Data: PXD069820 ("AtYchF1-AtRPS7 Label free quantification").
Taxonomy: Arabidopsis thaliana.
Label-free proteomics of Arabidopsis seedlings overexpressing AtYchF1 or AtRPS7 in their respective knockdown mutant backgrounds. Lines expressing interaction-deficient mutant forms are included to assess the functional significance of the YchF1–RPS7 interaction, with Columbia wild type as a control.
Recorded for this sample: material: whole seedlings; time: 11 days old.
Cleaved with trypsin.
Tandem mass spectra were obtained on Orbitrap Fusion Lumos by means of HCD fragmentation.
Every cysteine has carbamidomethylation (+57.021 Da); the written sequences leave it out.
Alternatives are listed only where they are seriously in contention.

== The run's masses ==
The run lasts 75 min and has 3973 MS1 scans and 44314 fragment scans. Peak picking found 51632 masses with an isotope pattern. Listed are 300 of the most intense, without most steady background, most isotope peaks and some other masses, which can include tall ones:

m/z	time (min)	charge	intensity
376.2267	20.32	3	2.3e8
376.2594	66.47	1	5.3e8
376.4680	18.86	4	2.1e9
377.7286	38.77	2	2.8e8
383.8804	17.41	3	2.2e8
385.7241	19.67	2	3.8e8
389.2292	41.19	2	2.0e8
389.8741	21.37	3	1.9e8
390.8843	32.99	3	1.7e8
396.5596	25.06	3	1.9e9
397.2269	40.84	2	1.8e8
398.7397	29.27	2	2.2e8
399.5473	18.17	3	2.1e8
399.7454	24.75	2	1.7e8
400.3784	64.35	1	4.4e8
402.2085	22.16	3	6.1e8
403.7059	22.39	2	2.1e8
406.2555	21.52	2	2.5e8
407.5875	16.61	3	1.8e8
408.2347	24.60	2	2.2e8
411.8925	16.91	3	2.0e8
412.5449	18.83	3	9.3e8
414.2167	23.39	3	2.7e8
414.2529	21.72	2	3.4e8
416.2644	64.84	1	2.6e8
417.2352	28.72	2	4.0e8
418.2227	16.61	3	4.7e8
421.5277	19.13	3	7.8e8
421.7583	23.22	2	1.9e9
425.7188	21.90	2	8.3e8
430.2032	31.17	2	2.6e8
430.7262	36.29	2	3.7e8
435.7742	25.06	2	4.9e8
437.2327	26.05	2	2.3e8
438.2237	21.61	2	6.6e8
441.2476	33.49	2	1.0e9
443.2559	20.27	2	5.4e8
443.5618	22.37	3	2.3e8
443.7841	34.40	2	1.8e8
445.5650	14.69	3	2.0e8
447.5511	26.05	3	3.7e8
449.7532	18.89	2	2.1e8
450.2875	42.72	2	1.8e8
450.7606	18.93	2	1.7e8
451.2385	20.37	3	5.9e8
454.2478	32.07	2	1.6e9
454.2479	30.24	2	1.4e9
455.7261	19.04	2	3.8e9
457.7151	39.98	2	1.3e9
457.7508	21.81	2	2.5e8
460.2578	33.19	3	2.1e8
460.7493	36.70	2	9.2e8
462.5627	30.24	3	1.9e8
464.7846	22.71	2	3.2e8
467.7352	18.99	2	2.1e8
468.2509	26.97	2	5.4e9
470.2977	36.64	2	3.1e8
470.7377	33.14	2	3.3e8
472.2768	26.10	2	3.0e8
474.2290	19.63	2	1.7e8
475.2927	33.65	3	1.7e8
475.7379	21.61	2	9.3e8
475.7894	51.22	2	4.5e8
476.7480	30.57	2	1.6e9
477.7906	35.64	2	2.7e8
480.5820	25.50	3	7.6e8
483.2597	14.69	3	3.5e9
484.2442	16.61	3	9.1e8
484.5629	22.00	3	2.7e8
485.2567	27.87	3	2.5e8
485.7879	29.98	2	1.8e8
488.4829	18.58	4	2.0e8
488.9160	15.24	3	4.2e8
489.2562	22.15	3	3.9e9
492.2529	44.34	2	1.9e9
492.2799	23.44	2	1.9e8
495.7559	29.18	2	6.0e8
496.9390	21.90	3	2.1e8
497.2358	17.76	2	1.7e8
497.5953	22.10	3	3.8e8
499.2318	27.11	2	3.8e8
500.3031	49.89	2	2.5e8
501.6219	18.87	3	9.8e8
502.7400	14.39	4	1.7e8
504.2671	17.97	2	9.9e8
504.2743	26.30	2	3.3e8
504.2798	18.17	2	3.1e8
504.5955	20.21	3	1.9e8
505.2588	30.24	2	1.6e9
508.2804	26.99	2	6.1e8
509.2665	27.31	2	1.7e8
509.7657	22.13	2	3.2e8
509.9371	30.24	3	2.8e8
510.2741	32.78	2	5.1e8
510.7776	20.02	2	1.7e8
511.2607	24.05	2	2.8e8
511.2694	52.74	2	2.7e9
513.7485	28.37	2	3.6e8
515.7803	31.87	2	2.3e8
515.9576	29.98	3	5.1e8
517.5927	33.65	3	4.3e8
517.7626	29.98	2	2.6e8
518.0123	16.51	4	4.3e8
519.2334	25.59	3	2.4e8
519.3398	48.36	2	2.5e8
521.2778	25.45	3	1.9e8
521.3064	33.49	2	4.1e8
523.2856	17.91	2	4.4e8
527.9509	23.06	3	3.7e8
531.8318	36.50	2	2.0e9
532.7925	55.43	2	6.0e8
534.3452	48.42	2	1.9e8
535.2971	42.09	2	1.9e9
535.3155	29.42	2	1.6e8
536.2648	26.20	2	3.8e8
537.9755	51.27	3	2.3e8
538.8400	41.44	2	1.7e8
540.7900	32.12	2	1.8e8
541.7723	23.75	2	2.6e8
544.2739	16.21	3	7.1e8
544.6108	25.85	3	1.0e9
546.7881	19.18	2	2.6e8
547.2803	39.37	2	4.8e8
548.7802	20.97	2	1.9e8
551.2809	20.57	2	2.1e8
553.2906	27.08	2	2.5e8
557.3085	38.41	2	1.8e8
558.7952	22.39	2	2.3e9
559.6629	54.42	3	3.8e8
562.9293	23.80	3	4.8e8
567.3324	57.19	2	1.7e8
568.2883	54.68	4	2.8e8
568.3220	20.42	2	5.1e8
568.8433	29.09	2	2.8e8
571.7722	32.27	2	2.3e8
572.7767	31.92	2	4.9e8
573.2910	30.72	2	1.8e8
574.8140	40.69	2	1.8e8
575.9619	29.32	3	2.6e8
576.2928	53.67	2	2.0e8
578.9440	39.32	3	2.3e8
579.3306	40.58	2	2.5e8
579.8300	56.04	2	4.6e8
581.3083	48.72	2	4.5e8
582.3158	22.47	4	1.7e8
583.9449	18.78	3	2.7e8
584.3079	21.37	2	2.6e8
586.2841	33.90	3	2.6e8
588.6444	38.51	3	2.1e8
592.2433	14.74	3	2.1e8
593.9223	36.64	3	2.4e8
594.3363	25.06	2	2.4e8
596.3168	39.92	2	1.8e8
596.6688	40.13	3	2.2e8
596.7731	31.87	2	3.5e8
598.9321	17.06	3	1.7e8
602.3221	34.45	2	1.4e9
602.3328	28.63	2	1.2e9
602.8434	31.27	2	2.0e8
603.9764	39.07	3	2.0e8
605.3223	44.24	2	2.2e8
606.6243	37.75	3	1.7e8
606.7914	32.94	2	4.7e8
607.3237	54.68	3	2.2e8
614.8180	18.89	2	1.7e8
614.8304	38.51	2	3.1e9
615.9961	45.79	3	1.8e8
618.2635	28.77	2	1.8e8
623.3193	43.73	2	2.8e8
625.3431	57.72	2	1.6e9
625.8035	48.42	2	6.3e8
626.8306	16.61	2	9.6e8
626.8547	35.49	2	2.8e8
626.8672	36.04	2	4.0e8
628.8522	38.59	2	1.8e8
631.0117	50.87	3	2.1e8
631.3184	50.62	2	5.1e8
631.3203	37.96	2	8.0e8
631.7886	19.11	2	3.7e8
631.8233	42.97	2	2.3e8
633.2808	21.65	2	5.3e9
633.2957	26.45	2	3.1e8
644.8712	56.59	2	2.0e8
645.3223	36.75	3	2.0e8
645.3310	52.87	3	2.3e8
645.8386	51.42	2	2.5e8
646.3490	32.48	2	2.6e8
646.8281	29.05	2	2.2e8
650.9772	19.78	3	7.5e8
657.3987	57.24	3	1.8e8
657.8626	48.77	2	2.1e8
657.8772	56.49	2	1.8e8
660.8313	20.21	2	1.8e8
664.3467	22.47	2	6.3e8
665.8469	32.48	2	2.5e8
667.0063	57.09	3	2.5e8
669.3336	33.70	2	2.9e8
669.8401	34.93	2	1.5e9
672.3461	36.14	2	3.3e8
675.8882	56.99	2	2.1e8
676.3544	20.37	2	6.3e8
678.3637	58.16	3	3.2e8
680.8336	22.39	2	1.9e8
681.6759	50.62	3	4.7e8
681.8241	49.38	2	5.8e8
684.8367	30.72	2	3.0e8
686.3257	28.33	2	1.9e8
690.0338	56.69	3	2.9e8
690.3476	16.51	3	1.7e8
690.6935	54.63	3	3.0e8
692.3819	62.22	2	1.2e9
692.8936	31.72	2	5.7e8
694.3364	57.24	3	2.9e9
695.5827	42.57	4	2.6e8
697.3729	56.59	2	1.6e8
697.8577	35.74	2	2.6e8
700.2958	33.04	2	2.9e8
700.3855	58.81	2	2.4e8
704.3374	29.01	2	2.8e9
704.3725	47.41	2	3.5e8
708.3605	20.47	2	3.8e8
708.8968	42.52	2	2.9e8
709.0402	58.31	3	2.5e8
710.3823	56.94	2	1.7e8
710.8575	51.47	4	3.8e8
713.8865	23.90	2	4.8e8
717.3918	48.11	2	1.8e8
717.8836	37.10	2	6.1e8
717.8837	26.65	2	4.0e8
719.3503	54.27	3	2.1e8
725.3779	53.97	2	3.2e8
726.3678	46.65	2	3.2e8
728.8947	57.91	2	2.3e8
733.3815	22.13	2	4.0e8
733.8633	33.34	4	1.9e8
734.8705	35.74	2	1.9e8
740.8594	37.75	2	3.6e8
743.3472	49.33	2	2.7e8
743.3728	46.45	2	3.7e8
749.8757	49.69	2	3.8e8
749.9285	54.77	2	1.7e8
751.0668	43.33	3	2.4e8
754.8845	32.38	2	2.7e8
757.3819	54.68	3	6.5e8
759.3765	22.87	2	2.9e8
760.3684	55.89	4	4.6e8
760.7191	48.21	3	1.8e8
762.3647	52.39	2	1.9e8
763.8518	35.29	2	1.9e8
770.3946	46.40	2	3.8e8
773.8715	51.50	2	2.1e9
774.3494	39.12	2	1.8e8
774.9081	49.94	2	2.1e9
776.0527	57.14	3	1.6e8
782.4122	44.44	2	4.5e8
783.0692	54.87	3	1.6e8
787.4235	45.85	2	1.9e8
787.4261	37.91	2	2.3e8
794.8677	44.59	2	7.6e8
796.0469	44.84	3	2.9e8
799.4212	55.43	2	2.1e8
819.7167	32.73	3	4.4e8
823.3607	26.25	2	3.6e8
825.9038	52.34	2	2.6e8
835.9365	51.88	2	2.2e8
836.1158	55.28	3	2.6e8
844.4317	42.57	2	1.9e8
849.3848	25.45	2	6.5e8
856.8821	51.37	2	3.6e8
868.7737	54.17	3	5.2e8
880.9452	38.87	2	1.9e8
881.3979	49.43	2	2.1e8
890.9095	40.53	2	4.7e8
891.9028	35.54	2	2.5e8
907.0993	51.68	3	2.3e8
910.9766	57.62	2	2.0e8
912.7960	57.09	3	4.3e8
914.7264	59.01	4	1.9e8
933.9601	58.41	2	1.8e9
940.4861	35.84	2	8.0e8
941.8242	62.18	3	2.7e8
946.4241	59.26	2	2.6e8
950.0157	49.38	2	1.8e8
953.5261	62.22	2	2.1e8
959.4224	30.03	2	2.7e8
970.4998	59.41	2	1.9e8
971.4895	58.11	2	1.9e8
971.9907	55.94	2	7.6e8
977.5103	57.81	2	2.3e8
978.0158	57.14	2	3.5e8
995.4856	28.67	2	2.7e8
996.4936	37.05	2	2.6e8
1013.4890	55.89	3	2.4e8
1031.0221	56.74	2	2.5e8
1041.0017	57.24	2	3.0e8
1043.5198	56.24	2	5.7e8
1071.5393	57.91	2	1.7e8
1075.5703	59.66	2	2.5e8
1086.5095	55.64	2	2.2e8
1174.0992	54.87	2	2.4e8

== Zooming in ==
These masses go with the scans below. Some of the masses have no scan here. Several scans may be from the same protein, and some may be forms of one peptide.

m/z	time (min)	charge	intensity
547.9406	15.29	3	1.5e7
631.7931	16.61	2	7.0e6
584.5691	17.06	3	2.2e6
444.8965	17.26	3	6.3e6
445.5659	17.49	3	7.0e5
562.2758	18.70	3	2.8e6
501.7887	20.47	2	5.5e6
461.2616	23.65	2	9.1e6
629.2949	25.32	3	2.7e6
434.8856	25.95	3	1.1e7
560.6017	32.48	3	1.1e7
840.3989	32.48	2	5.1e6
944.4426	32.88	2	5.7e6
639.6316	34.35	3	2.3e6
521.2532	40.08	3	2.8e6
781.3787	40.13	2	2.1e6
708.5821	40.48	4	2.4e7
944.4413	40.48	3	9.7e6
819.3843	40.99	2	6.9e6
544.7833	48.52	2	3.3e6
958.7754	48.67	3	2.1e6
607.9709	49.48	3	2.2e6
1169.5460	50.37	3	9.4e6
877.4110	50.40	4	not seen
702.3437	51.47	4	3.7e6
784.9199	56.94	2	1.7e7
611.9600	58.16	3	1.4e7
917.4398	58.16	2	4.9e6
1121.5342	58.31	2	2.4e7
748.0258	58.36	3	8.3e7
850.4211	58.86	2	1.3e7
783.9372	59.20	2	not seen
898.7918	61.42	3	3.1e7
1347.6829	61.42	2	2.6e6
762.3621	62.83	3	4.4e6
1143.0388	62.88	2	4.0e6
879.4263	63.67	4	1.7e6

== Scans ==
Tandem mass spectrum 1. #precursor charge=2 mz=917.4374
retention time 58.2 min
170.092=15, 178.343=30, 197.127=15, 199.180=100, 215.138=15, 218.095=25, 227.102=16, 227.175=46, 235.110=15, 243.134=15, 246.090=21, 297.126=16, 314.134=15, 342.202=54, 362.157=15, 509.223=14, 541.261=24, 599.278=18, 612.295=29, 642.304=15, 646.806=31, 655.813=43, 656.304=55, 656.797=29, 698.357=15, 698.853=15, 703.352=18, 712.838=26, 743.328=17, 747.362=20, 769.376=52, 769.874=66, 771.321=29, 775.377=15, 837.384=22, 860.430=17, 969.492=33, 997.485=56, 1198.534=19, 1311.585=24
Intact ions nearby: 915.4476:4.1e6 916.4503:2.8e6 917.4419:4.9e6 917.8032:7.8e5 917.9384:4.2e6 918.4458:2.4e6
Fragment annotation:
  199.180 a2
  218.095 NM-CO internal
  227.102 PE internal
  227.175 b2
  235.110 FS internal
  246.090 NM internal
  297.126 y2
  314.134 PES internal
  342.202 b3
  362.157 SHH internal
  509.223 FSHH internal
  541.261 PESLN internal
  612.295 b10(2+)
  646.806 b11-H2O(2+)
  655.813 b11(2+)
  703.352 b12-H2O(2+)
  769.376 b13(2+)
  769.874 b13(2+)+i
  837.384 y7
  860.430 b7
  969.492 a8
  997.485 b8
  1198.534 y10
Best hit: ILDFFSHHPESLNMF (near certain)

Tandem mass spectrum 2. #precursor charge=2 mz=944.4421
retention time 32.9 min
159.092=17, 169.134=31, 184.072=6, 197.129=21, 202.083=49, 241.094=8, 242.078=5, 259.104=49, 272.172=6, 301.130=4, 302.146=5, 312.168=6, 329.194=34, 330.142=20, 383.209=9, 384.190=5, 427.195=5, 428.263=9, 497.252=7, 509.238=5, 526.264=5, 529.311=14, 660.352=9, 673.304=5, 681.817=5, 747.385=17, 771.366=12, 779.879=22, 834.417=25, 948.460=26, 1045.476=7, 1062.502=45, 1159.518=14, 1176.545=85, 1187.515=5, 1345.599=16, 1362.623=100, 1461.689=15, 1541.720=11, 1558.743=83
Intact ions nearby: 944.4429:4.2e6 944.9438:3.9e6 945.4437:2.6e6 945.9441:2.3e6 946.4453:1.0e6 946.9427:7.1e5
Fragment annotation:
  159.092 imm(W)
  169.134 PV-CO internal
  184.072 b2-H2O
  197.129 PV internal
  202.083 b2
  241.094 b3-H2O
  242.078 b3-NH3
  259.104 b3
  272.172 y2
  301.130 WN internal
  302.146 a4
  312.168 y3-NH3
  329.194 y3
  330.142 b4
  383.209 PVW internal
  427.195 b5
  428.263 y4
  497.252 PVWN internal
  509.238 b6-NH3
  526.264 b6
  529.311 y5
  660.352 y6
  673.304 y12-NH3(2+)
  681.817 y12(2+)
  747.385 y7
  771.366 y14-NH3(2+)
  779.879 y14(2+)
  834.417 y8
  948.460 y9
  1045.476 y10-NH3
  1062.502 y10
  1159.518 y11-NH3
  1176.545 y11
  1345.599 y12-NH3
  1362.623 y12
  1461.689 y13
  1541.720 y14-NH3
  1558.743 y14
Best hit: NSGAPVWNNNSSMTVGPR (near certain)

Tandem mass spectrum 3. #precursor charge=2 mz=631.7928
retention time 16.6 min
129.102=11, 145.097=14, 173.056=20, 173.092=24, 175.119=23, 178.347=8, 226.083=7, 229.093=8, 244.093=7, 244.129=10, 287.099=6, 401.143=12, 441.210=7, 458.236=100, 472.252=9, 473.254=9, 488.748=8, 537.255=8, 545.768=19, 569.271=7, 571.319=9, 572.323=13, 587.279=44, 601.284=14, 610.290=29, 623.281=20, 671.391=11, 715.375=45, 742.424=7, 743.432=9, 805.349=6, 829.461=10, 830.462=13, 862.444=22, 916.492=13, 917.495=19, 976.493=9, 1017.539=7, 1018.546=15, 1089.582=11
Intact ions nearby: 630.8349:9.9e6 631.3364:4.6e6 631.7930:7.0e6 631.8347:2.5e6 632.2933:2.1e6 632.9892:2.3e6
Fragment annotation:
  173.056 b1
  175.119 y1
  229.093 NN internal
  287.099 b2
  401.143 b3
  441.210 y4-NH3
  458.236 y4
  488.748 y8(2+)
  537.255 y9-NH3(2+)
  545.768 y9(2+)
  569.271 y5-H2O
  587.279 y5
  623.281 precursor-NH3(2+)
  715.375 y6
  805.349 b6
  862.444 y7
  976.493 y8
Best hit: [Carbamyl]-ENNFKEPGER (very likely)

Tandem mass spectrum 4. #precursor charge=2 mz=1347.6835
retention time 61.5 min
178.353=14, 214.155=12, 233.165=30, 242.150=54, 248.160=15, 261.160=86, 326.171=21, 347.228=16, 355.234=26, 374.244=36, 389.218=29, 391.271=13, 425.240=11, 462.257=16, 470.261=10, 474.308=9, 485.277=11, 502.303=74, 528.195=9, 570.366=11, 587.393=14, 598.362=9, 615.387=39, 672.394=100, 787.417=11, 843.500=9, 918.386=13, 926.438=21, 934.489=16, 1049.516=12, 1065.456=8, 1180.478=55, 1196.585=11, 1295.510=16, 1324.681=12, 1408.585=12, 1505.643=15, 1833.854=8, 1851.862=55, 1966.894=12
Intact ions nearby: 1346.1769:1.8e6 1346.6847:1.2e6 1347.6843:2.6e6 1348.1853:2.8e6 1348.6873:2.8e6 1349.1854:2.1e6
Fragment annotation:
  214.155 IQ-CO internal
  233.165 a2
  242.150 IQ internal
  248.160 y2
  261.160 b2
  326.171 IDP internal
  347.228 y3
  355.234 IQI internal
  374.244 b3
  389.218 FIQ internal
  425.240 PLDV internal
  462.257 y4
  470.261 QIID internal
  474.308 a4
  485.277 b4-NH3
  502.303 b4
  528.195 PADED internal
  587.393 a5
  598.362 b5-NH3
  615.387 b5
  672.394 y6
  787.417 y7
  843.500 b7
  926.438 y16(2+)
  934.489 y8
  1049.516 y9
  1196.585 y10
  1324.681 y11
  1833.854 y16-H2O
  1851.862 y16
  1966.894 y17
Best hit: LFIQIIDPADEDKFDFDPLDVTK (near certain)

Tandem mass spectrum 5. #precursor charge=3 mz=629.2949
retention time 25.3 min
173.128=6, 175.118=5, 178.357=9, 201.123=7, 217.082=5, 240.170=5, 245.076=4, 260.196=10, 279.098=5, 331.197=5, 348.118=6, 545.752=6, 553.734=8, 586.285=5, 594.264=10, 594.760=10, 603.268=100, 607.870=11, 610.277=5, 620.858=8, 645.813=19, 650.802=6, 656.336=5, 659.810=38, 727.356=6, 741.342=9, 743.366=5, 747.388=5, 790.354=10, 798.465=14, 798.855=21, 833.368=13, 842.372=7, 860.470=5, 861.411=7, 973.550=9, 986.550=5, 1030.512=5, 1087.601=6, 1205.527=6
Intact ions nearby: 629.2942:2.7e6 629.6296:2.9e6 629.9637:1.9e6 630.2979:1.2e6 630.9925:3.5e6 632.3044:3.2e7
Fragment annotation:
  173.128 SI-CO internal
  201.123 SI internal
  279.098 YD internal
  545.752 b11(2+)
  594.264 b12-H2O(2+)
  594.760 b12-NH3(2+)
  603.268 b12(2+)
  650.802 b13-H2O(2+)
  659.810 b13(2+)
  741.342 b14(2+)
  790.354 b8
  798.855 b15(2+)
  833.368 b16-H2O(2+)
  842.372 b16(2+)
  1205.527 b12
Best hit: VGGTNHSHATQDLYDSIA (very likely)

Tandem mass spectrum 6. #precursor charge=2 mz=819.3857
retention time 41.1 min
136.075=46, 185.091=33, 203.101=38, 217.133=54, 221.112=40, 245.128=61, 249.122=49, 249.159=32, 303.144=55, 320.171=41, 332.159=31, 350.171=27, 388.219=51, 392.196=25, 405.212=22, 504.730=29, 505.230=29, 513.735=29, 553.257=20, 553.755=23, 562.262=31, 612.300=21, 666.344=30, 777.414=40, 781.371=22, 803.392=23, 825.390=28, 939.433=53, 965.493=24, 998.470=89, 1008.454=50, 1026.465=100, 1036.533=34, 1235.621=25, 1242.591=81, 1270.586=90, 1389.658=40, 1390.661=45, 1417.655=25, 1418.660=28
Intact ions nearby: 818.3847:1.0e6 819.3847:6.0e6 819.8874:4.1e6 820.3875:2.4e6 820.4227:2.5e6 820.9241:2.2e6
Fragment annotation:
  136.075 imm(Y)
  185.091 SP internal
  203.101 y2-H2O
  217.133 PF-CO internal
  221.112 y2
  245.128 PF internal
  249.122 FT internal
  303.144 b2-NH3
  320.171 b2
  332.159 SPF internal
  350.171 y3-H2O
  392.196 PFF internal
  504.730 b9-H2O(2+)
  505.230 b9-H2O(2+)+i
  513.735 b9(2+)
  553.257 b10-H2O(2+)
  553.755 b10-H2O(2+)+i
  562.262 b10(2+)
  612.300 y5
  825.390 b7
  939.433 b8
  998.470 a9
  1008.454 b9-H2O
  1026.465 b9
  1242.591 a11
  1270.586 b11
  1389.658 a12
  1390.661 a12+i
  1417.655 b12
  1418.660 b12+i
Best hit: YRPASSYNSPFFTT (near certain)

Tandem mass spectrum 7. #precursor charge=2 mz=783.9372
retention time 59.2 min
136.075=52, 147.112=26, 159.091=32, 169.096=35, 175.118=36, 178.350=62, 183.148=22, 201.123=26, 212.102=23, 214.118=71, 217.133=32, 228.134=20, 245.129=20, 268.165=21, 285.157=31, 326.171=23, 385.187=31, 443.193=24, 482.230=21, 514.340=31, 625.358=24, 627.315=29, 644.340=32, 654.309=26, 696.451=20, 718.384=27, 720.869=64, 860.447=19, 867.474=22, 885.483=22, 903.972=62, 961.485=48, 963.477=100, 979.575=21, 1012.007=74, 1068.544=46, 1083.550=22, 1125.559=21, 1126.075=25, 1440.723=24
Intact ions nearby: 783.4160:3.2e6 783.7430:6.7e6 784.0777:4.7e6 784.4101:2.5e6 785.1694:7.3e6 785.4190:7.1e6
Fragment annotation: none
Best hit: unidentified

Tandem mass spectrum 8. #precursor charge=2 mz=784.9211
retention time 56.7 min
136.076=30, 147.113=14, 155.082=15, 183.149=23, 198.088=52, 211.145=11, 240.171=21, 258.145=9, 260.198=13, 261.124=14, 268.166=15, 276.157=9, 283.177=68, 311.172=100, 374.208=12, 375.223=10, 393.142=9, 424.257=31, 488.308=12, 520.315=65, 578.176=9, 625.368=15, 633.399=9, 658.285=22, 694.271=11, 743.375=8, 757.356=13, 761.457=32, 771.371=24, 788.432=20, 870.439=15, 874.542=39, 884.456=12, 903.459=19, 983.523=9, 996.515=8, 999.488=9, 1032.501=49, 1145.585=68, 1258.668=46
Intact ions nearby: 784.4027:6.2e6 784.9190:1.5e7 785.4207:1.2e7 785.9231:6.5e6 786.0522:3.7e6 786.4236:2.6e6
Fragment annotation:
  136.076 imm(Y)
  147.113 y1
  183.149 PI-CO internal
  198.088 b2
  211.145 PI internal
  258.145 y2-H2O
  276.157 y2
  283.177 a3
  311.172 b3
  375.223 y3
  424.257 b4
  488.308 y4
  625.368 y5
  788.432 y6
  903.459 y7
  1032.501 y8
  1145.585 y9
  1258.668 y10
Best hit: [Carbamyl]-GPILLEDYHLVEK (likely)

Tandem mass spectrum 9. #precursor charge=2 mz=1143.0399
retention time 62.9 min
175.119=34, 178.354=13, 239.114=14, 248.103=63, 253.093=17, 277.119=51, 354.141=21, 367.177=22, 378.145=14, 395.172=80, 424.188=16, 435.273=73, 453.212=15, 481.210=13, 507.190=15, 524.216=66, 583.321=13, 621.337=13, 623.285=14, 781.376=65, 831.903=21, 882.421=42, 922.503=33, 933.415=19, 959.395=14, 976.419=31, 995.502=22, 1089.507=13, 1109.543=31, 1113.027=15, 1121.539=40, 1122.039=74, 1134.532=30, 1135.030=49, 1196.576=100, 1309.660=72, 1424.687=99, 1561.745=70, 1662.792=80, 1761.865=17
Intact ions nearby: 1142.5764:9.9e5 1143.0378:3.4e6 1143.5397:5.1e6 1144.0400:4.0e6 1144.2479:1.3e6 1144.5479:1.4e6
Fragment annotation:
  175.119 y1
  239.114 TH internal
  248.103 b2
  253.093 HD internal
  277.119 FE internal
  354.141 THD internal
  367.177 a3
  395.172 b3
  424.188 FFE internal
  435.273 y3
  453.212 VTHD internal
  524.216 b4
  621.337 y5
  623.285 b5
  831.903 y14(2+)
  882.421 y7
  976.419 b8
  995.502 y8
  1089.507 b9
  1109.543 y9
  1134.532 precursor-NH3(2+)
  1135.030 precursor-NH3(2+)+i
  1196.576 y10
  1309.660 y11
  1424.687 y12
  1561.745 y13
  1662.792 y14
  1761.865 y15
Best hit: [Carbamyl]-GFFEVTHDISNLTCADFLR (very likely)

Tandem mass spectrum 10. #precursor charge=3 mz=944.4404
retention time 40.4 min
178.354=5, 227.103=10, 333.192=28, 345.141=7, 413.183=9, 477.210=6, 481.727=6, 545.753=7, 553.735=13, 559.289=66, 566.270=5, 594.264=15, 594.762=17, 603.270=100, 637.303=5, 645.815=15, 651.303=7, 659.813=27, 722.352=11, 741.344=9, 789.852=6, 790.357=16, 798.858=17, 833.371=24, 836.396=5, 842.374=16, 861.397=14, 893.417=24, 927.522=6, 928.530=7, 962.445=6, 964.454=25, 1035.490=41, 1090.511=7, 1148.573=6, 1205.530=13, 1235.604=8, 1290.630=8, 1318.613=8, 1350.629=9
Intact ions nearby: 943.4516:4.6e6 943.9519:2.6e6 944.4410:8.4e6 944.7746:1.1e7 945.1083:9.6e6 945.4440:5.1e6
Relative to scan 5, the neutral mass is about 945.44 Da heavier. Shared peaks include scan 5's b8, b11(2+), b12, b12(2+), b13(2+), b14(2+), b15(2+) and b16(2+).
Fragment annotation:
  227.103 PE internal
  333.192 y2
  345.141 TQD internal
  413.183 PEW internal
  481.727 b10(2+)
  545.753 b11(2+)
  559.289 y4
  566.270 b6
  594.264 b12-H2O(2+)
  594.762 b12-NH3(2+)
  603.270 b12(2+)
  651.303 b13-NH3(2+)
  659.813 b13(2+)
  722.352 y5
  741.344 b14(2+)
  789.852 b15-H2O(2+)
  790.357 b8
  798.858 b15(2+)
  833.371 b16-H2O(2+)
  836.396 y6
  842.374 b16(2+)
  861.397 b9
  893.417 y7
  962.445 b10
  964.454 y8
  1035.490 y9
  1090.511 b11
  1148.573 y10
  1205.530 b12
  1235.604 y11
  1318.613 b13
  1350.629 y12
Best hit: VGGTNHSHATQDLYDSIAAGNYPEWK (near certain)

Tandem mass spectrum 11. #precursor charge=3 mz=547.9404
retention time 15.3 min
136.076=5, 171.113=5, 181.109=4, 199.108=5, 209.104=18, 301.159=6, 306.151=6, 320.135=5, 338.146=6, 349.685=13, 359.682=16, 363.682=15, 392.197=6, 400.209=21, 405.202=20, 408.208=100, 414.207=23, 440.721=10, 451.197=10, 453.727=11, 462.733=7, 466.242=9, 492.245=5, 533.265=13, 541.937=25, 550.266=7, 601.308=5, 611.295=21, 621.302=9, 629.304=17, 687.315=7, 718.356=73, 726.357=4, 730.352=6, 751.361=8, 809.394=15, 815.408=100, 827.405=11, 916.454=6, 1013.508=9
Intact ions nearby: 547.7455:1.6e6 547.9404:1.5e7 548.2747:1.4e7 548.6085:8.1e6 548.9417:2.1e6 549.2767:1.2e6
Fragment annotation:
  136.076 imm(Y)
  171.113 AV internal
  181.109 a2
  199.108 PT internal
  209.104 b2
  306.151 b5-H2O(2+)
  320.135 b3-H2O
  338.146 b3
  359.682 y7(2+)
  363.682 b6(2+)
  405.202 b7-H2O(2+)
  408.208 y8(2+)
  414.207 b7(2+)
  451.197 y4
  453.727 b8-H2O(2+)
  462.733 b8(2+)
  466.242 b4
  492.245 AEKY internal
  541.937 precursor-H2O(3+)
  550.266 y5
  601.308 a5
  611.295 b5-H2O
  621.302 y6
  629.304 b5
  718.356 y7
  726.357 b6
  809.394 b7-H2O
  815.408 y8
  827.405 b7
  916.454 y9
  1013.508 y10
Best hit: HAEKYPTPPAVCSGK (near certain)

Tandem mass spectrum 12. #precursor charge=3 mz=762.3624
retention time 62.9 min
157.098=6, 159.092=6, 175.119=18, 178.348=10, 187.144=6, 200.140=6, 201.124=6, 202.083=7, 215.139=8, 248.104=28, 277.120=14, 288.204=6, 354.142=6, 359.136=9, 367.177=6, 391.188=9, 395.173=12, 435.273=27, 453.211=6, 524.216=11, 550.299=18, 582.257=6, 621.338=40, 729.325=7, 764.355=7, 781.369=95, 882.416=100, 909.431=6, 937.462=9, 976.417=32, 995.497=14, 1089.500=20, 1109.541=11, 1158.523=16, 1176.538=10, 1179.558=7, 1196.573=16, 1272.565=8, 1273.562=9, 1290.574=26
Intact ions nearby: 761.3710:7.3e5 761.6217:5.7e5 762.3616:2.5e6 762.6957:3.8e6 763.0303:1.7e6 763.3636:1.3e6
The same neutral mass as scan 9, at another charge and at about the same time. Shared peaks include scan 9's b9, y1, y3, y5, y7, y8, y9 and y10.
Fragment annotation:
  175.119 y1
  187.144 LT-CO internal
  201.124 VT internal
  202.083 SN internal
  215.139 LT internal
  248.104 b2
  277.120 FE internal
  288.204 y2
  354.142 THD internal
  367.177 a3
  391.188 y6(2+)
  395.173 b3
  435.273 y3
  453.211 VTHD internal
  524.216 b4
  550.299 y4
  621.338 y5
  781.369 y6
  882.416 y7
  976.417 b8
  995.497 y8
  1089.500 b9
  1109.541 y9
  1158.523 b10-H2O
  1176.538 b10
  1179.558 y10-NH3
  1196.573 y10
  1272.565 b11-H2O
  1273.562 b11-NH3
  1290.574 b11
Best hit: [Carbamyl]-GFFEVTHDISNLTCADFLR (very likely)

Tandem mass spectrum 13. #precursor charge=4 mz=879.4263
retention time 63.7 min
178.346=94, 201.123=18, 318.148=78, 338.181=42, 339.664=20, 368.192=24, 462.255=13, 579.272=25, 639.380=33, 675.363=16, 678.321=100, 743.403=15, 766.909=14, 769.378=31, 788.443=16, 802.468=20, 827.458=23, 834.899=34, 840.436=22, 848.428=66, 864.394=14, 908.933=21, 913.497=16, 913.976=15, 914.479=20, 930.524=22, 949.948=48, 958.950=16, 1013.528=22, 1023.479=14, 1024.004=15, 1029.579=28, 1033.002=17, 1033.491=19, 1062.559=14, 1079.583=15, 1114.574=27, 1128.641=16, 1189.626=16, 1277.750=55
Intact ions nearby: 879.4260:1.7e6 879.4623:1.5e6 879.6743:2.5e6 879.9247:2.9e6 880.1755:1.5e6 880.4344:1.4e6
Fragment annotation:
  338.181 y2
  339.664 y5(2+)
  678.321 y5
  769.378 b13(2+)
  834.899 b14(2+)
  848.428 y7
  949.948 b16-H2O(2+)
  958.950 b16(2+)
  1023.479 b17-H2O(2+)
Best hit: ILDFFSHHPESLNMFTFLFDDIGIPQDYR (toss-up)

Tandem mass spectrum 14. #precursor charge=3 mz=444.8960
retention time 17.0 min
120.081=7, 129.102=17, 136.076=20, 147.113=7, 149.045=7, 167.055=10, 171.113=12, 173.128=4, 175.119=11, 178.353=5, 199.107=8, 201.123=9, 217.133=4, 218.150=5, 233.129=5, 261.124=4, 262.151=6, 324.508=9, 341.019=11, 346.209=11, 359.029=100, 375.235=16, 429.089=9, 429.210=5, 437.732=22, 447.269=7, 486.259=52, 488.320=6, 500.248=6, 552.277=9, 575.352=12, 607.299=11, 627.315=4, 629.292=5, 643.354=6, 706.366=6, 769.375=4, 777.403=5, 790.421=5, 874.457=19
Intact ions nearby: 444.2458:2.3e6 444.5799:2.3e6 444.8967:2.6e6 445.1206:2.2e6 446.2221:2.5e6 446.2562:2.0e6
Fragment annotation:
  136.076 imm(Y)
  175.119 y1
  233.129 a2
  261.124 b2
  324.508 y9(3+)
  437.732 y8(2+)
  447.269 y4
  486.259 y9(2+)
  607.299 y5
  627.315 b6
  706.366 y6
  777.403 y7
  874.457 y8
Best hit: YPTPPAVCSGKR (near certain)

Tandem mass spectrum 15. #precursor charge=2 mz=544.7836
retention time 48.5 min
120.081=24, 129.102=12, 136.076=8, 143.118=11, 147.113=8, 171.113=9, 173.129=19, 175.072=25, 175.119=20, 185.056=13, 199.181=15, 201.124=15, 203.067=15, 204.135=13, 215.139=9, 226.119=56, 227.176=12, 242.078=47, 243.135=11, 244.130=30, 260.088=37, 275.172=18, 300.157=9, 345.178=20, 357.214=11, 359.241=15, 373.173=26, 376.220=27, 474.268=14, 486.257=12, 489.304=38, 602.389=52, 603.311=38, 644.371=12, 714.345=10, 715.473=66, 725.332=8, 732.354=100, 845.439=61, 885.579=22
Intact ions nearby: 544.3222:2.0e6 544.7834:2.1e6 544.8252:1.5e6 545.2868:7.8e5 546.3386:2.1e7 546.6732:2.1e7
Fragment annotation:
  175.119 y1
  226.119 b2-H2O
  244.130 b2
  300.157 DAI internal
  357.214 b3
  359.241 y3
  474.268 y4
  486.257 b4
  603.311 y5
  714.345 y6-H2O
  732.354 y6
  845.439 y7
Best hit: [Carbamyl]-SLLEEDAIR (very likely)

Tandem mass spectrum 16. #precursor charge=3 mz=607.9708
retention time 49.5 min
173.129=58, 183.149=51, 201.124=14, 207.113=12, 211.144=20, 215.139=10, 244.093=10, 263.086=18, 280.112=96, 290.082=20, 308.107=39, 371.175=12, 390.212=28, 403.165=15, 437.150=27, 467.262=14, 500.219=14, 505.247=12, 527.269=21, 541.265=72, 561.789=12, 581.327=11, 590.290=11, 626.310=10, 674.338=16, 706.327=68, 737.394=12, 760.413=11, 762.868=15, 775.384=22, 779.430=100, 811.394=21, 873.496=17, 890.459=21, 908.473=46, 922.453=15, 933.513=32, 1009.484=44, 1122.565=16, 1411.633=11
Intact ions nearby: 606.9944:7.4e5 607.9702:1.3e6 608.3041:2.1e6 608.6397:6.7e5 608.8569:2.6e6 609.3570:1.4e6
Fragment annotation:
  173.129 a2
  201.124 b2
  371.175 PIC internal
  390.212 y4
  403.165 ICE internal
  500.219 PICE internal
  505.247 y9(2+)
  527.269 y5
  541.265 y14(3+)
  561.789 y10(2+)
  626.310 y11(2+)
  674.338 y6
  706.327 y12(2+)
  762.868 y13(2+)
  775.384 y7
  811.394 y14(2+)
  922.453 y8
  1009.484 y9
  1122.565 y10
  1411.633 y12
Best hit: SIPICEISFTFHSAGR (near certain)

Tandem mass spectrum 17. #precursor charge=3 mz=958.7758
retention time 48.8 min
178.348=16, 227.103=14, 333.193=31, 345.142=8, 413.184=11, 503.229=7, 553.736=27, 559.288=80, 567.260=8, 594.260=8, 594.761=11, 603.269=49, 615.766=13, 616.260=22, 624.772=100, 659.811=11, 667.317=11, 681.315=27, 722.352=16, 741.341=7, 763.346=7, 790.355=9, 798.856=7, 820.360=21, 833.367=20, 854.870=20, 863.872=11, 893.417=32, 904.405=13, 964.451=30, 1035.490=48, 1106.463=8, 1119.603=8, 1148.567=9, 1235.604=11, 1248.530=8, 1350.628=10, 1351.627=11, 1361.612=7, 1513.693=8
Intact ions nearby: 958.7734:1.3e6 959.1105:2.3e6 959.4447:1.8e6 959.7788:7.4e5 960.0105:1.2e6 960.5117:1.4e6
Against scan 10, the neutral mass is about 43.01 Da heavier. Shared peaks include that scan's y4, y5, y7, y8, y9, y10, y11 and y12. Shifted by that mass, divided by the ion's charge: scan 10's b8 to 833.367, b9 to 904.405, b10(2+) to 503.229, b11(2+) to 567.260, b12 to 1248.530.
Fragment annotation:
  227.103 PE internal
  333.193 y2
  345.142 TQD internal
  413.184 PEW internal
  503.229 b10(2+)
  559.288 y4
  567.260 b11(2+)
  615.766 b12-H2O(2+)
  616.260 b12-NH3(2+)
  624.772 b12(2+)
  681.315 b13(2+)
  722.352 y5
  820.360 b15(2+)
  833.367 b8
  854.870 b16-H2O(2+)
  863.872 b16(2+)
  893.417 y7
  904.405 b9
  964.451 y8
  1035.490 y9
  1148.567 y10
  1235.604 y11
  1248.530 b12
  1350.628 y12
  1351.627 y12+i
  1361.612 b13
  1513.693 y13
Best hit: [Carbamyl]-VGGTNHSHATQDLYDSIAAGNYPEWK (very likely)

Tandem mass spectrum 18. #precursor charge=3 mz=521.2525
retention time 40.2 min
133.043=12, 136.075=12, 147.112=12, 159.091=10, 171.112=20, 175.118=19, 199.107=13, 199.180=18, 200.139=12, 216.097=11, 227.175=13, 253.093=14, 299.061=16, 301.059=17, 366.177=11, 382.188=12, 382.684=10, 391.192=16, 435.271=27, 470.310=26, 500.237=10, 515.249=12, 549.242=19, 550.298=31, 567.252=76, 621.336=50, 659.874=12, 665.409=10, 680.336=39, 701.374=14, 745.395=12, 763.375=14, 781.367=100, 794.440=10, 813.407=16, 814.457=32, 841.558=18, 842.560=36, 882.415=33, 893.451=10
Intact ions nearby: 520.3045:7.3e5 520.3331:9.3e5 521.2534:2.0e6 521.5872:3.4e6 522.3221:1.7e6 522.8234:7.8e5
Against scan 9, the neutral mass is about 723.33 Da lighter. The peaks in common include scan 9's y1, y3, y5 and y7. Moved by the same mass: that scan's b8 to 253.093 (b2 here), b9 to 366.177 (b3 here).
Fragment annotation:
  133.043 imm(C(cam))
  175.118 y1
  253.093 b2
  366.177 b3
  382.188 b7-H2O(2+)
  382.684 b7-NH3(2+)
  391.192 b7(2+)
  435.271 y3
  515.249 precursor-H2O(3+)
  549.242 b5-H2O
  550.298 y4
  567.252 b5
  621.336 y5
  680.336 b6
  763.375 b7-H2O
  781.367 y6
  882.415 y7
Best hit: HDISNLTCADFLR (near certain)

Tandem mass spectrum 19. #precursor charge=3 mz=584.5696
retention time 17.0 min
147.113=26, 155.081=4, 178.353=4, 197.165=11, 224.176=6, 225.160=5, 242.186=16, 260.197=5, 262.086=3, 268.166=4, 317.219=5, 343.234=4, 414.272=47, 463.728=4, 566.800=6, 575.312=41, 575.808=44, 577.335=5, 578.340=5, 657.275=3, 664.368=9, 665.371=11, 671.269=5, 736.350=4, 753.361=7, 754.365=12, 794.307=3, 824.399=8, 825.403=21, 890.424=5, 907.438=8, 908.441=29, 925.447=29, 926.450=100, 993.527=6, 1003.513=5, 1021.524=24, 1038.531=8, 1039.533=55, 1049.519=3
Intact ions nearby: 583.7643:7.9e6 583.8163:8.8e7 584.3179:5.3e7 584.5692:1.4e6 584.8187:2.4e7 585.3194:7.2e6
Fragment annotation:
  671.269 b11(2+)
Best hit: CAHHNNHHEGFMNF (toss-up)

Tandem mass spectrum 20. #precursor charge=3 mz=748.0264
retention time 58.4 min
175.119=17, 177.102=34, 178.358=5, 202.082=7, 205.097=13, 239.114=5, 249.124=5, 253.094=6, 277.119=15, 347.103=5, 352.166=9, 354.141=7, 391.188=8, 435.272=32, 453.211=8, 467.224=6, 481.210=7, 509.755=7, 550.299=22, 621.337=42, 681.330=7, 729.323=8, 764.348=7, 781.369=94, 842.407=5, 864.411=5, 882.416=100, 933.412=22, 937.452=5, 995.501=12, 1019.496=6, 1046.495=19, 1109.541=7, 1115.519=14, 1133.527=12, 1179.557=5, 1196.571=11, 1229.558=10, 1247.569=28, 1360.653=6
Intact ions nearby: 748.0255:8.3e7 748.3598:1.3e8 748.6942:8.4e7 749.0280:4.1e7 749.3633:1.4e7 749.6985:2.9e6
Compared with scan 9, this peptide measures about 43.01 Da lighter. Shared peaks include that scan's y1, y3, y5, y7, y8, y9 and y10. Moved by the same mass: that scan's b2 to 205.097, b3 to 352.166, b4 to 481.210, b8 to 933.412, b9 to 1046.495.
Fragment annotation:
  175.119 y1
  177.102 a2
  202.082 SN internal
  205.097 b2
  239.114 TH internal
  249.124 FE-CO internal
  253.094 HD internal
  277.119 FE internal
  347.103 CAD internal
  352.166 b3
  354.141 THD internal
  391.188 y6(2+)
  435.272 y3
  453.211 a4
  467.224 EVTH internal
  481.210 b4
  550.299 y4
  621.337 y5
  681.330 b6
  764.348 y6-NH3
  781.369 y6
  864.411 y7-H2O
  882.416 y7
  933.412 b8
  995.501 y8
  1019.496 y17(2+)
  1046.495 b9
  1109.541 y9
  1115.519 b10-H2O
  1133.527 b10
  1179.557 y10-NH3
  1196.571 y10
  1229.558 b11-H2O
  1247.569 b11
  1360.653 b12
Best hit: GFFEVTHDISNLTCADFLR (near certain)

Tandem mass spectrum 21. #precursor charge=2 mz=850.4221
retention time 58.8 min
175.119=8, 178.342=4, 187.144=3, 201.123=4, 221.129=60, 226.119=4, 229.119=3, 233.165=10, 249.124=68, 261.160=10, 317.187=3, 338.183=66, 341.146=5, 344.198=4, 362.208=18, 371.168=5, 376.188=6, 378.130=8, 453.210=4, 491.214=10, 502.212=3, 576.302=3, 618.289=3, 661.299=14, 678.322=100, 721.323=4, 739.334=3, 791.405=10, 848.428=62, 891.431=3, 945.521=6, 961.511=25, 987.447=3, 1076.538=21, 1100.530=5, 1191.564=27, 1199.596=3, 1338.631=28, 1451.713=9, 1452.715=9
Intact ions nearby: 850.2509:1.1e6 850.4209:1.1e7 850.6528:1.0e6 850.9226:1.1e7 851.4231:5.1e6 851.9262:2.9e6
Fragment annotation:
  175.119 y1
  201.123 DI-CO internal
  221.129 a2
  226.119 PQ internal
  229.119 DI internal
  233.165 FL-CO internal
  249.124 b2
  261.160 FL internal
  338.183 y2
  341.146 PQD internal
  344.198 b3-H2O
  362.208 b3
  376.188 LFD internal
  378.130 FDD internal
  453.210 y3
  491.214 LFDD internal
  661.299 y5-NH3
  678.322 y5
  721.323 b6-H2O
  739.334 b6
  791.405 y6
  848.428 y7
  891.431 b8-H2O
  961.511 y8
  1076.538 y9
  1191.564 y10
  1338.631 y11
  1451.713 y12
  1452.715 y12+i
Best hit: TFLFDDIGIPQDYR (near certain)

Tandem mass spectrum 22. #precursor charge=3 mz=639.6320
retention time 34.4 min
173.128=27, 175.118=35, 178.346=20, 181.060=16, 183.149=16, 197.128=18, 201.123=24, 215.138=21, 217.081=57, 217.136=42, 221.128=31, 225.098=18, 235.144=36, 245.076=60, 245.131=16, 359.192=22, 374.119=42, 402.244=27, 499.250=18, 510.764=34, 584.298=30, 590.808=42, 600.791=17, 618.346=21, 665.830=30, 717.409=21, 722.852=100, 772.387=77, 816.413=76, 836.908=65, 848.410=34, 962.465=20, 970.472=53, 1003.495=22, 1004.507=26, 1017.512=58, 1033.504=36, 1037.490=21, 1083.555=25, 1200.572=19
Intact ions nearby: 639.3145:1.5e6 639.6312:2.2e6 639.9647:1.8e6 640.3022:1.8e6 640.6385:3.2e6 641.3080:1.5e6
Fragment annotation:
  175.118 y1
  217.081 a2
  245.076 b2
  374.119 b3
  402.244 y3
  510.764 y8(2+)
  584.298 y9(2+)
  665.830 y10(2+)
  722.852 y11(2+)
  772.387 y12(2+)
  836.908 y13(2+)
  1003.495 y8-NH3
Best hit: DEEVNYFPSRYDQVR (near certain)

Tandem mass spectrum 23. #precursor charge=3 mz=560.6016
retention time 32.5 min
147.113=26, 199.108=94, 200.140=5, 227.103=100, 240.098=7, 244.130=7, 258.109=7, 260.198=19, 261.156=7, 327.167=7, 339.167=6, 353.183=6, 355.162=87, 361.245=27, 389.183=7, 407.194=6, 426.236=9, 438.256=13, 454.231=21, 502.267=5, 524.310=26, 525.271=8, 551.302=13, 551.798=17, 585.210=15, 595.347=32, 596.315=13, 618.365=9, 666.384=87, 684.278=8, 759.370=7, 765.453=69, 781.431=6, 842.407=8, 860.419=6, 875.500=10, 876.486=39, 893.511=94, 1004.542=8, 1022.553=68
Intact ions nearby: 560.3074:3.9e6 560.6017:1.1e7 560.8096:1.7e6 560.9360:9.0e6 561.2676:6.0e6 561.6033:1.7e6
Fragment annotation:
  147.113 y1
  244.130 y2-NH3
  261.156 y2
  585.210 b6
  618.365 y5
  684.278 b7
  781.431 y6
Best hit: HMDGSGVNTYMLINK (very likely)

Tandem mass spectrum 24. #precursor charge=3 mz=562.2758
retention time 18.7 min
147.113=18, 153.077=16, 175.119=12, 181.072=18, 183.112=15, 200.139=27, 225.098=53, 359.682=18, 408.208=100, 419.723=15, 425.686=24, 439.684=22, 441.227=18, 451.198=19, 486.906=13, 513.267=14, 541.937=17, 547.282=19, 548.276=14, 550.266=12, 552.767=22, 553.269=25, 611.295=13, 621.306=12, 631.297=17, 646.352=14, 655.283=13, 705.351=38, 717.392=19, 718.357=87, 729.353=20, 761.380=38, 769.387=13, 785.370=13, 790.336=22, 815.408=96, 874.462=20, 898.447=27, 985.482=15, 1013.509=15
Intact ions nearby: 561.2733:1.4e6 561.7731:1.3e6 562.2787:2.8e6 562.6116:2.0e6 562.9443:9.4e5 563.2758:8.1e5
Against scan 11, this peptide measures about 43.01 Da heavier. The peaks in common include that scan's y4, y5, y6, y7, y7(2+), y8, y8(2+) and y10.
Fragment annotation:
  147.113 y1
  153.077 a1
  181.072 b1
  359.682 y7(2+)
  408.208 y8(2+)
  451.198 y4
  550.266 y5
  621.306 y6
  655.283 b5-NH3
  718.357 y7
  815.408 y8
  898.447 y9-H2O
  1013.509 y10
Best hit: [Carbamyl]-HAEKYPTPPAVCSGK (likely); alternatively HAEK[Carbamyl]YPTPPAVCSGK (long shot)
The site of the modification is ambiguous.

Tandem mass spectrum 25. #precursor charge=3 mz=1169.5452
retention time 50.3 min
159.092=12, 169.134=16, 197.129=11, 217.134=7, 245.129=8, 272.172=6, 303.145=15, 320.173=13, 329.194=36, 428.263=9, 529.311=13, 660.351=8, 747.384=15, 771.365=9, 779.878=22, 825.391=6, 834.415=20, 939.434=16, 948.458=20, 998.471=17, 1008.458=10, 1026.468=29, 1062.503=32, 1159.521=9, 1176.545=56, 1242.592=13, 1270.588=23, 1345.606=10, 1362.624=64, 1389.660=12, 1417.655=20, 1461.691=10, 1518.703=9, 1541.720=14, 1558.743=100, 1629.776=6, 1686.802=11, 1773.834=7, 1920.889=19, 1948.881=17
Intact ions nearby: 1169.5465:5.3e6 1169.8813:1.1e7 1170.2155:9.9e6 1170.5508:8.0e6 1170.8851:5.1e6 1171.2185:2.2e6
Compared with scan 2, this peptide measures about 1618.74 Da heavier. The peaks in common include that scan's y8, y9, y10, y11, y12, y13, y14 and y14(2+). Moved by the same mass: scan 2's b4 to 1948.881 (b18 here).
Fragment annotation:
  159.092 imm(W)
  169.134 PV-CO internal
  197.129 PV internal
  217.134 PF-CO internal
  245.129 PF internal
  272.172 y2
  303.145 b2-NH3
  320.173 b2
  329.194 y3
  428.263 y4
  529.311 y5
  660.351 y6
  747.384 y7
  771.365 y14-NH3(2+)
  779.878 y14(2+)
  825.391 b7
  834.415 y8
  939.434 b8
  948.458 y9
  998.471 a9
  1008.458 b9-H2O
  1026.468 b9
  1062.503 y10
  1159.521 y11-NH3
  1176.545 y11
  1242.592 a11
  1270.588 b11
  1345.606 y12-NH3
  1362.624 y12
  1389.660 a12
  1417.655 b12
  1461.691 y13
  1518.703 b13
  1541.720 y14-NH3
  1558.743 y14
  1629.776 y15
  1686.802 y16
  1773.834 y17
  1920.889 a18
  1948.881 b18
Best hit: YRPASSYNSPFFTTNSGAPVWNNNSSMTVGPR (near certain)

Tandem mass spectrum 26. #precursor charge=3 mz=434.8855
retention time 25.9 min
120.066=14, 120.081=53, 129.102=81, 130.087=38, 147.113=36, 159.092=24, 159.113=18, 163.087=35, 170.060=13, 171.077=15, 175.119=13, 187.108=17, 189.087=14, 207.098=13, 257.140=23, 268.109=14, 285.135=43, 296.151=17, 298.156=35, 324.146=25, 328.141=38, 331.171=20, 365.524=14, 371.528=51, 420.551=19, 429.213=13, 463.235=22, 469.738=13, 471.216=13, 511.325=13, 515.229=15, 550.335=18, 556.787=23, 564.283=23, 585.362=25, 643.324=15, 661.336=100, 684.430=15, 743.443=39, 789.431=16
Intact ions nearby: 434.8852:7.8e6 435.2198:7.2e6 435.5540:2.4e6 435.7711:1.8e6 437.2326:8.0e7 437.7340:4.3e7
Fragment annotation:
  120.081 imm(F)
  129.102 y1-H2O
  130.087 y1-NH3
  147.113 y1
  159.092 imm(W)
  163.087 a1
  296.151 HW-CO internal
  324.146 HW internal
  328.141 b2
  331.171 y6(2+)
  371.528 y9(3+)
  429.213 precursor-NH3(3+)
  463.235 y4
  515.229 PTCGV internal
  556.787 y9(2+)
  564.283 y5
  643.324 y6-H2O
  661.336 y6
  789.431 y7
Best hit: [Carbamyl]-FHWKPTCGVK (likely); alternatively FHWK[Carbamyl]PTCGVK (long shot)
The site of the modification is ambiguous.

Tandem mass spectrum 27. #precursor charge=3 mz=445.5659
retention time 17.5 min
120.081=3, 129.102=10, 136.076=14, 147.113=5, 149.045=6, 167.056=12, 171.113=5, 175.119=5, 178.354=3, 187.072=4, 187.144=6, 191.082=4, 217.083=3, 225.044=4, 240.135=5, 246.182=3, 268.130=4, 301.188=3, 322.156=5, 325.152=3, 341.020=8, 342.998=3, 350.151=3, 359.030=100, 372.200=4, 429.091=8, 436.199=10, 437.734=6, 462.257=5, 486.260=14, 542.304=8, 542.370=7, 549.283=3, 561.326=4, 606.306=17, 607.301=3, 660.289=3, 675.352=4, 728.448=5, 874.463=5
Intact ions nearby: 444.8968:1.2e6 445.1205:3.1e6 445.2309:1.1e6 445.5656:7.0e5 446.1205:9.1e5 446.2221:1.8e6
Fragment annotation:
  136.076 imm(Y)
  175.119 y1
  437.734 y8(2+)
  486.260 y9(2+)
  607.301 y5
  874.463 y8
Best hit: YPTPPAVCSGKR at M+2 (likely)

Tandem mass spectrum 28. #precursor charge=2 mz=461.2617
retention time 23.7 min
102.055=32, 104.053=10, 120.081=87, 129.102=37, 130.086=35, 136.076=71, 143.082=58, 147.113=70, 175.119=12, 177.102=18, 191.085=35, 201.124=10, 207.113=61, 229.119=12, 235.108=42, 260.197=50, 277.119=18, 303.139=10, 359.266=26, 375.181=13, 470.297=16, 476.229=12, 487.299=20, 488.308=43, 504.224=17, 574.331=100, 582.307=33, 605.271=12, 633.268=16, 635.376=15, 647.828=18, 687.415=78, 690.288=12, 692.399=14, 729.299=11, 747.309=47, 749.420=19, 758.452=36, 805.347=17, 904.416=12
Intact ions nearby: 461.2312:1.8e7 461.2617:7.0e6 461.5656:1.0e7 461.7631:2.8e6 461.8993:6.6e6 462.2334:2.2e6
Fragment annotation:
  136.076 imm(Y)
  175.119 y1
  207.113 a2
  235.108 b2
  487.299 y4
  574.331 y5
  687.415 y6
  758.452 y7
Best hit: YAISAQIR (near certain)
Further peaks fit a co-eluting peptide: SMREEGGFEVIK [z=3] - y1 147.113, y2 260.197, y3 359.266, b3 375.181, y4 488.308, b4 504.224, b5 633.268, y5 635.376, b6 690.288, y6 692.399, b7 747.309, y7 749.420

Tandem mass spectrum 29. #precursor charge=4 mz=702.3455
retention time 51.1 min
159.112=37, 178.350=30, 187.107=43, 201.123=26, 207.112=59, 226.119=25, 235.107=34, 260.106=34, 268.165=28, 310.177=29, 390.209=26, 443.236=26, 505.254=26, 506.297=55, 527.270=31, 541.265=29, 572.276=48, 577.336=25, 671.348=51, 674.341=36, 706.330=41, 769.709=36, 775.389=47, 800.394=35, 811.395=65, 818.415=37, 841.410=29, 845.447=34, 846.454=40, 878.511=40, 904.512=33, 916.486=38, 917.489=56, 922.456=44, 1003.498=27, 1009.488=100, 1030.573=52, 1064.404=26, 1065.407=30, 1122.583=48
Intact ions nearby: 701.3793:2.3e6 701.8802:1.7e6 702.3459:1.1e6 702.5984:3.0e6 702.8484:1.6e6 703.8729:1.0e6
Compared with scan 16, this peptide measures about 984.46 Da heavier. The peaks in common include that scan's y7, y8, y9, y9(2+), y10, y12(2+), y14(2+) and y14(3+).
Fragment annotation:
  159.112 a2
  187.107 b2
  268.165 b3-H2O
  390.209 y4
  505.254 y9(2+)
  527.270 y5
  541.265 y14(3+)
  674.341 y6
  706.330 y12(2+)
  775.389 y7
  811.395 y14(2+)
  922.456 y8
  1009.488 y9
  1122.583 y10
Best hit: VSVTNPYSHSIPICEISFTFHSAGR (very likely)

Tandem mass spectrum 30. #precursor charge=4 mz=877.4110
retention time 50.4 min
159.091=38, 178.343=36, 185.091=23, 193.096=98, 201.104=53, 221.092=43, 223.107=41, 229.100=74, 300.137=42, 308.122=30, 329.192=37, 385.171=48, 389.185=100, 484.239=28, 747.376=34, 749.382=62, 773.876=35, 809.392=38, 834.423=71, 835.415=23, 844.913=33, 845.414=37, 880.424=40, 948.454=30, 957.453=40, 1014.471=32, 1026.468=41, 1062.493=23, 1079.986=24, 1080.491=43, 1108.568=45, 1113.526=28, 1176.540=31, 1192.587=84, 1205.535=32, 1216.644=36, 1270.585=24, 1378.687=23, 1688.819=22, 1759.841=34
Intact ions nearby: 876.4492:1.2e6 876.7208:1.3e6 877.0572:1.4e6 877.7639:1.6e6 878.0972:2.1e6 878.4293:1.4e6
Same neutral mass as scan 25, at another charge and at about the same time. Shared peaks include that scan's b9, b11, y3, y7, y8, y9, y10 and y11.
Fragment annotation:
  159.091 imm(W)
  329.192 y3
  747.376 y7
  834.423 y8
  948.454 y9
  1014.471 b19-H2O(2+)
  1026.468 b9
  1062.493 y10
  1176.540 y11
  1270.585 b11
Best hit: YRPASSYNSPFFTTNSGAPVWNNNSSMTVGPR (very likely)
Further peaks fit a co-eluting peptide: AVEIHHGWYVPDAAAAAPSEAVPMAA [z=3] - y4 389.185, b10 1192.587, b16 1688.819, b17 1759.841

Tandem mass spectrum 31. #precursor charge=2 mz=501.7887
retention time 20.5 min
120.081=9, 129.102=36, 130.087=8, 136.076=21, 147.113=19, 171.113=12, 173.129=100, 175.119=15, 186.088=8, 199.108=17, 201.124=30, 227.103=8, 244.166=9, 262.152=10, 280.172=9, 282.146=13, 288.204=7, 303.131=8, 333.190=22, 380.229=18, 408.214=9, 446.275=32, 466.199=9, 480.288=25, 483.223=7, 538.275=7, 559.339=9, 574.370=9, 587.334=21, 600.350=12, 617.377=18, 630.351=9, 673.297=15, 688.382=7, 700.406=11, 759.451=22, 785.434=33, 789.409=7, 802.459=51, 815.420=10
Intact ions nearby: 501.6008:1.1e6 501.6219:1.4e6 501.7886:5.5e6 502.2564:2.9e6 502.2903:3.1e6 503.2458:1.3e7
Fragment annotation:
  171.113 LG internal
  173.129 a2
  175.119 y1
  186.088 GQ internal
  201.124 b2
  262.152 y2
  333.190 y3
  446.275 y4
  600.350 y5-NH3
  617.377 y5
  785.434 y7-NH3
  802.459 y7
Best hit: SLGQK[Carbamyl]LASR (very likely); alternatively [Carbamyl]-SLGQKLASR (long shot)
The site of the modification is ambiguous.

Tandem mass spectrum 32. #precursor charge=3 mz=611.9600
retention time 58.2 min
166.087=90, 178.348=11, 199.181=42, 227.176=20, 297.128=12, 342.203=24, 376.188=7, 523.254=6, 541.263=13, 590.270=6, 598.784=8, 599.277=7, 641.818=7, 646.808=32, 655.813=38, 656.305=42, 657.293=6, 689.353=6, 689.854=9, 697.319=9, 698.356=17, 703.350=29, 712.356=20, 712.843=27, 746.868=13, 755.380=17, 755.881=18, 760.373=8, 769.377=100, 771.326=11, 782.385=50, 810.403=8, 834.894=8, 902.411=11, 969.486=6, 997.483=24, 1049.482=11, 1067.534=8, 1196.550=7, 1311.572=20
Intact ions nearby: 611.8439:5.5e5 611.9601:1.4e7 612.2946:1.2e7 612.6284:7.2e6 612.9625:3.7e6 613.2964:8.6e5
Same neutral mass as scan 1, in a different charge state and at about the same time. Recurring here: scan 1's b2, b3, b8, b11(2+), b13(2+) and y2.
Fragment annotation:
  166.087 y1
  199.181 a2
  227.176 b2
  297.128 y2
  342.203 b3
  376.188 LDF internal
  523.254 LDFF internal
  541.263 PESLN internal
  646.808 b11-H2O(2+)
  655.813 b11(2+)
  703.350 b12-H2O(2+)
  712.356 b12(2+)
  760.373 b13-H2O(2+)
  769.377 b13(2+)
  834.894 b14(2+)
  997.483 b8
Best hit: ILDFFSHHPESLNMF (near certain)

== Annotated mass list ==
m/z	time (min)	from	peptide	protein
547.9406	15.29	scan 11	HAEKYPTPPAVCSGK	CAT2
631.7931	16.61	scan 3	[Carbamyl]-ENNFKEPGER	CAT2
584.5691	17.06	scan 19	CAHHNNHHEGFMNF (uncertain)	CAT2 (or a close relative), if the peptide is right
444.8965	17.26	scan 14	YPTPPAVCSGKR	CAT2
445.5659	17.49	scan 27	YPTPPAVCSGKR at M+2 (uncertain)	CAT2, if the peptide is right
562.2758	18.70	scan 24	[Carbamyl]-HAEKYPTPPAVCSGK (site uncertain)	CAT2
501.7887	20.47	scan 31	SLGQK[Carbamyl]LASR (site uncertain)	CAT2 (or a close relative)
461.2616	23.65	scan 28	YAISAQIR	At3g12260
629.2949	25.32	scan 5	VGGTNHSHATQDLYDSIA	CAT2
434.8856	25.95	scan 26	[Carbamyl]-FHWKPTCGVK (site uncertain)	CAT2
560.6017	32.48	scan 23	HMDGSGVNTYMLINK	CAT2
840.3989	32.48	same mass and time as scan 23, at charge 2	HMDGSGVNTYMLINK	CAT2
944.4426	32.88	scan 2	NSGAPVWNNNSSMTVGPR	CAT2
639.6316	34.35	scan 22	DEEVNYFPSRYDQVR	CAT2
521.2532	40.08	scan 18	HDISNLTCADFLR	CAT2 (or a close relative)
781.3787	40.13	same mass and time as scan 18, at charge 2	HDISNLTCADFLR	CAT2 (or a close relative)
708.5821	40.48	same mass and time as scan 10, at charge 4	VGGTNHSHATQDLYDSIAAGNYPEWK	CAT2
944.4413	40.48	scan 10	VGGTNHSHATQDLYDSIAAGNYPEWK	CAT2
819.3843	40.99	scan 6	YRPASSYNSPFFTT	CAT2
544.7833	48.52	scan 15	[Carbamyl]-SLLEEDAIR	CAT2
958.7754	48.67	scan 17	[Carbamyl]-VGGTNHSHATQDLYDSIAAGNYPEWK	CAT2
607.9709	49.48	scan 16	SIPICEISFTFHSAGR	LEA14
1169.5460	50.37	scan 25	YRPASSYNSPFFTTNSGAPVWNNNSSMTVGPR	CAT2
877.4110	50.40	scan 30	YRPASSYNSPFFTTNSGAPVWNNNSSMTVGPR	CAT2
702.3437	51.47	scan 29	VSVTNPYSHSIPICEISFTFHSAGR	LEA14
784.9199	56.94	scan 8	[Carbamyl]-GPILLEDYHLVEK (uncertain)	CAT2, if the peptide is right
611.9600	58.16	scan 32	ILDFFSHHPESLNMF	CAT2
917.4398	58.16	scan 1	ILDFFSHHPESLNMF	CAT2
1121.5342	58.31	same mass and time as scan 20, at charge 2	GFFEVTHDISNLTCADFLR	CAT2 (or a close relative)
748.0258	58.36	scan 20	GFFEVTHDISNLTCADFLR	CAT2 (or a close relative)
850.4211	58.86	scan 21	TFLFDDIGIPQDYR	CAT2
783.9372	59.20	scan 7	not assigned	-
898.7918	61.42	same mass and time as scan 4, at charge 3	LFIQIIDPADEDKFDFDPLDVTK	CAT2
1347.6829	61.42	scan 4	LFIQIIDPADEDKFDFDPLDVTK	CAT2
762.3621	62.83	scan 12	[Carbamyl]-GFFEVTHDISNLTCADFLR	CAT2 (or a close relative)
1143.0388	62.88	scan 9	[Carbamyl]-GFFEVTHDISNLTCADFLR	CAT2 (or a close relative)
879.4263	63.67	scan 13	ILDFFSHHPESLNMFTFLFDDIGIPQDYR (uncertain)	CAT2, if the peptide is right

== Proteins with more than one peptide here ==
- Scans 1, 2, 3, 4, 5, 6, 9, 10, 11, 12, 14, 15, 17, 18, 20, 21, 22, 23, 24, 25, 26, 30, 31 and 32: 18 peptides of Catalase-2 (CAT2, P25819). These scans cover residues 6-37, 73-91, 172-215, 224-291, 387-417, 425-434 and 477-485 of its 492 residues. 3 of the peptides could also come from a close relative. Scans 8, 13, 19 and 27 may belong here too.
- Scans 16 and 29: 2 peptides of Probable desiccation-related protein LEA14 (LEA14, O03983). These scans cover residues 45-69 of its 151 residues.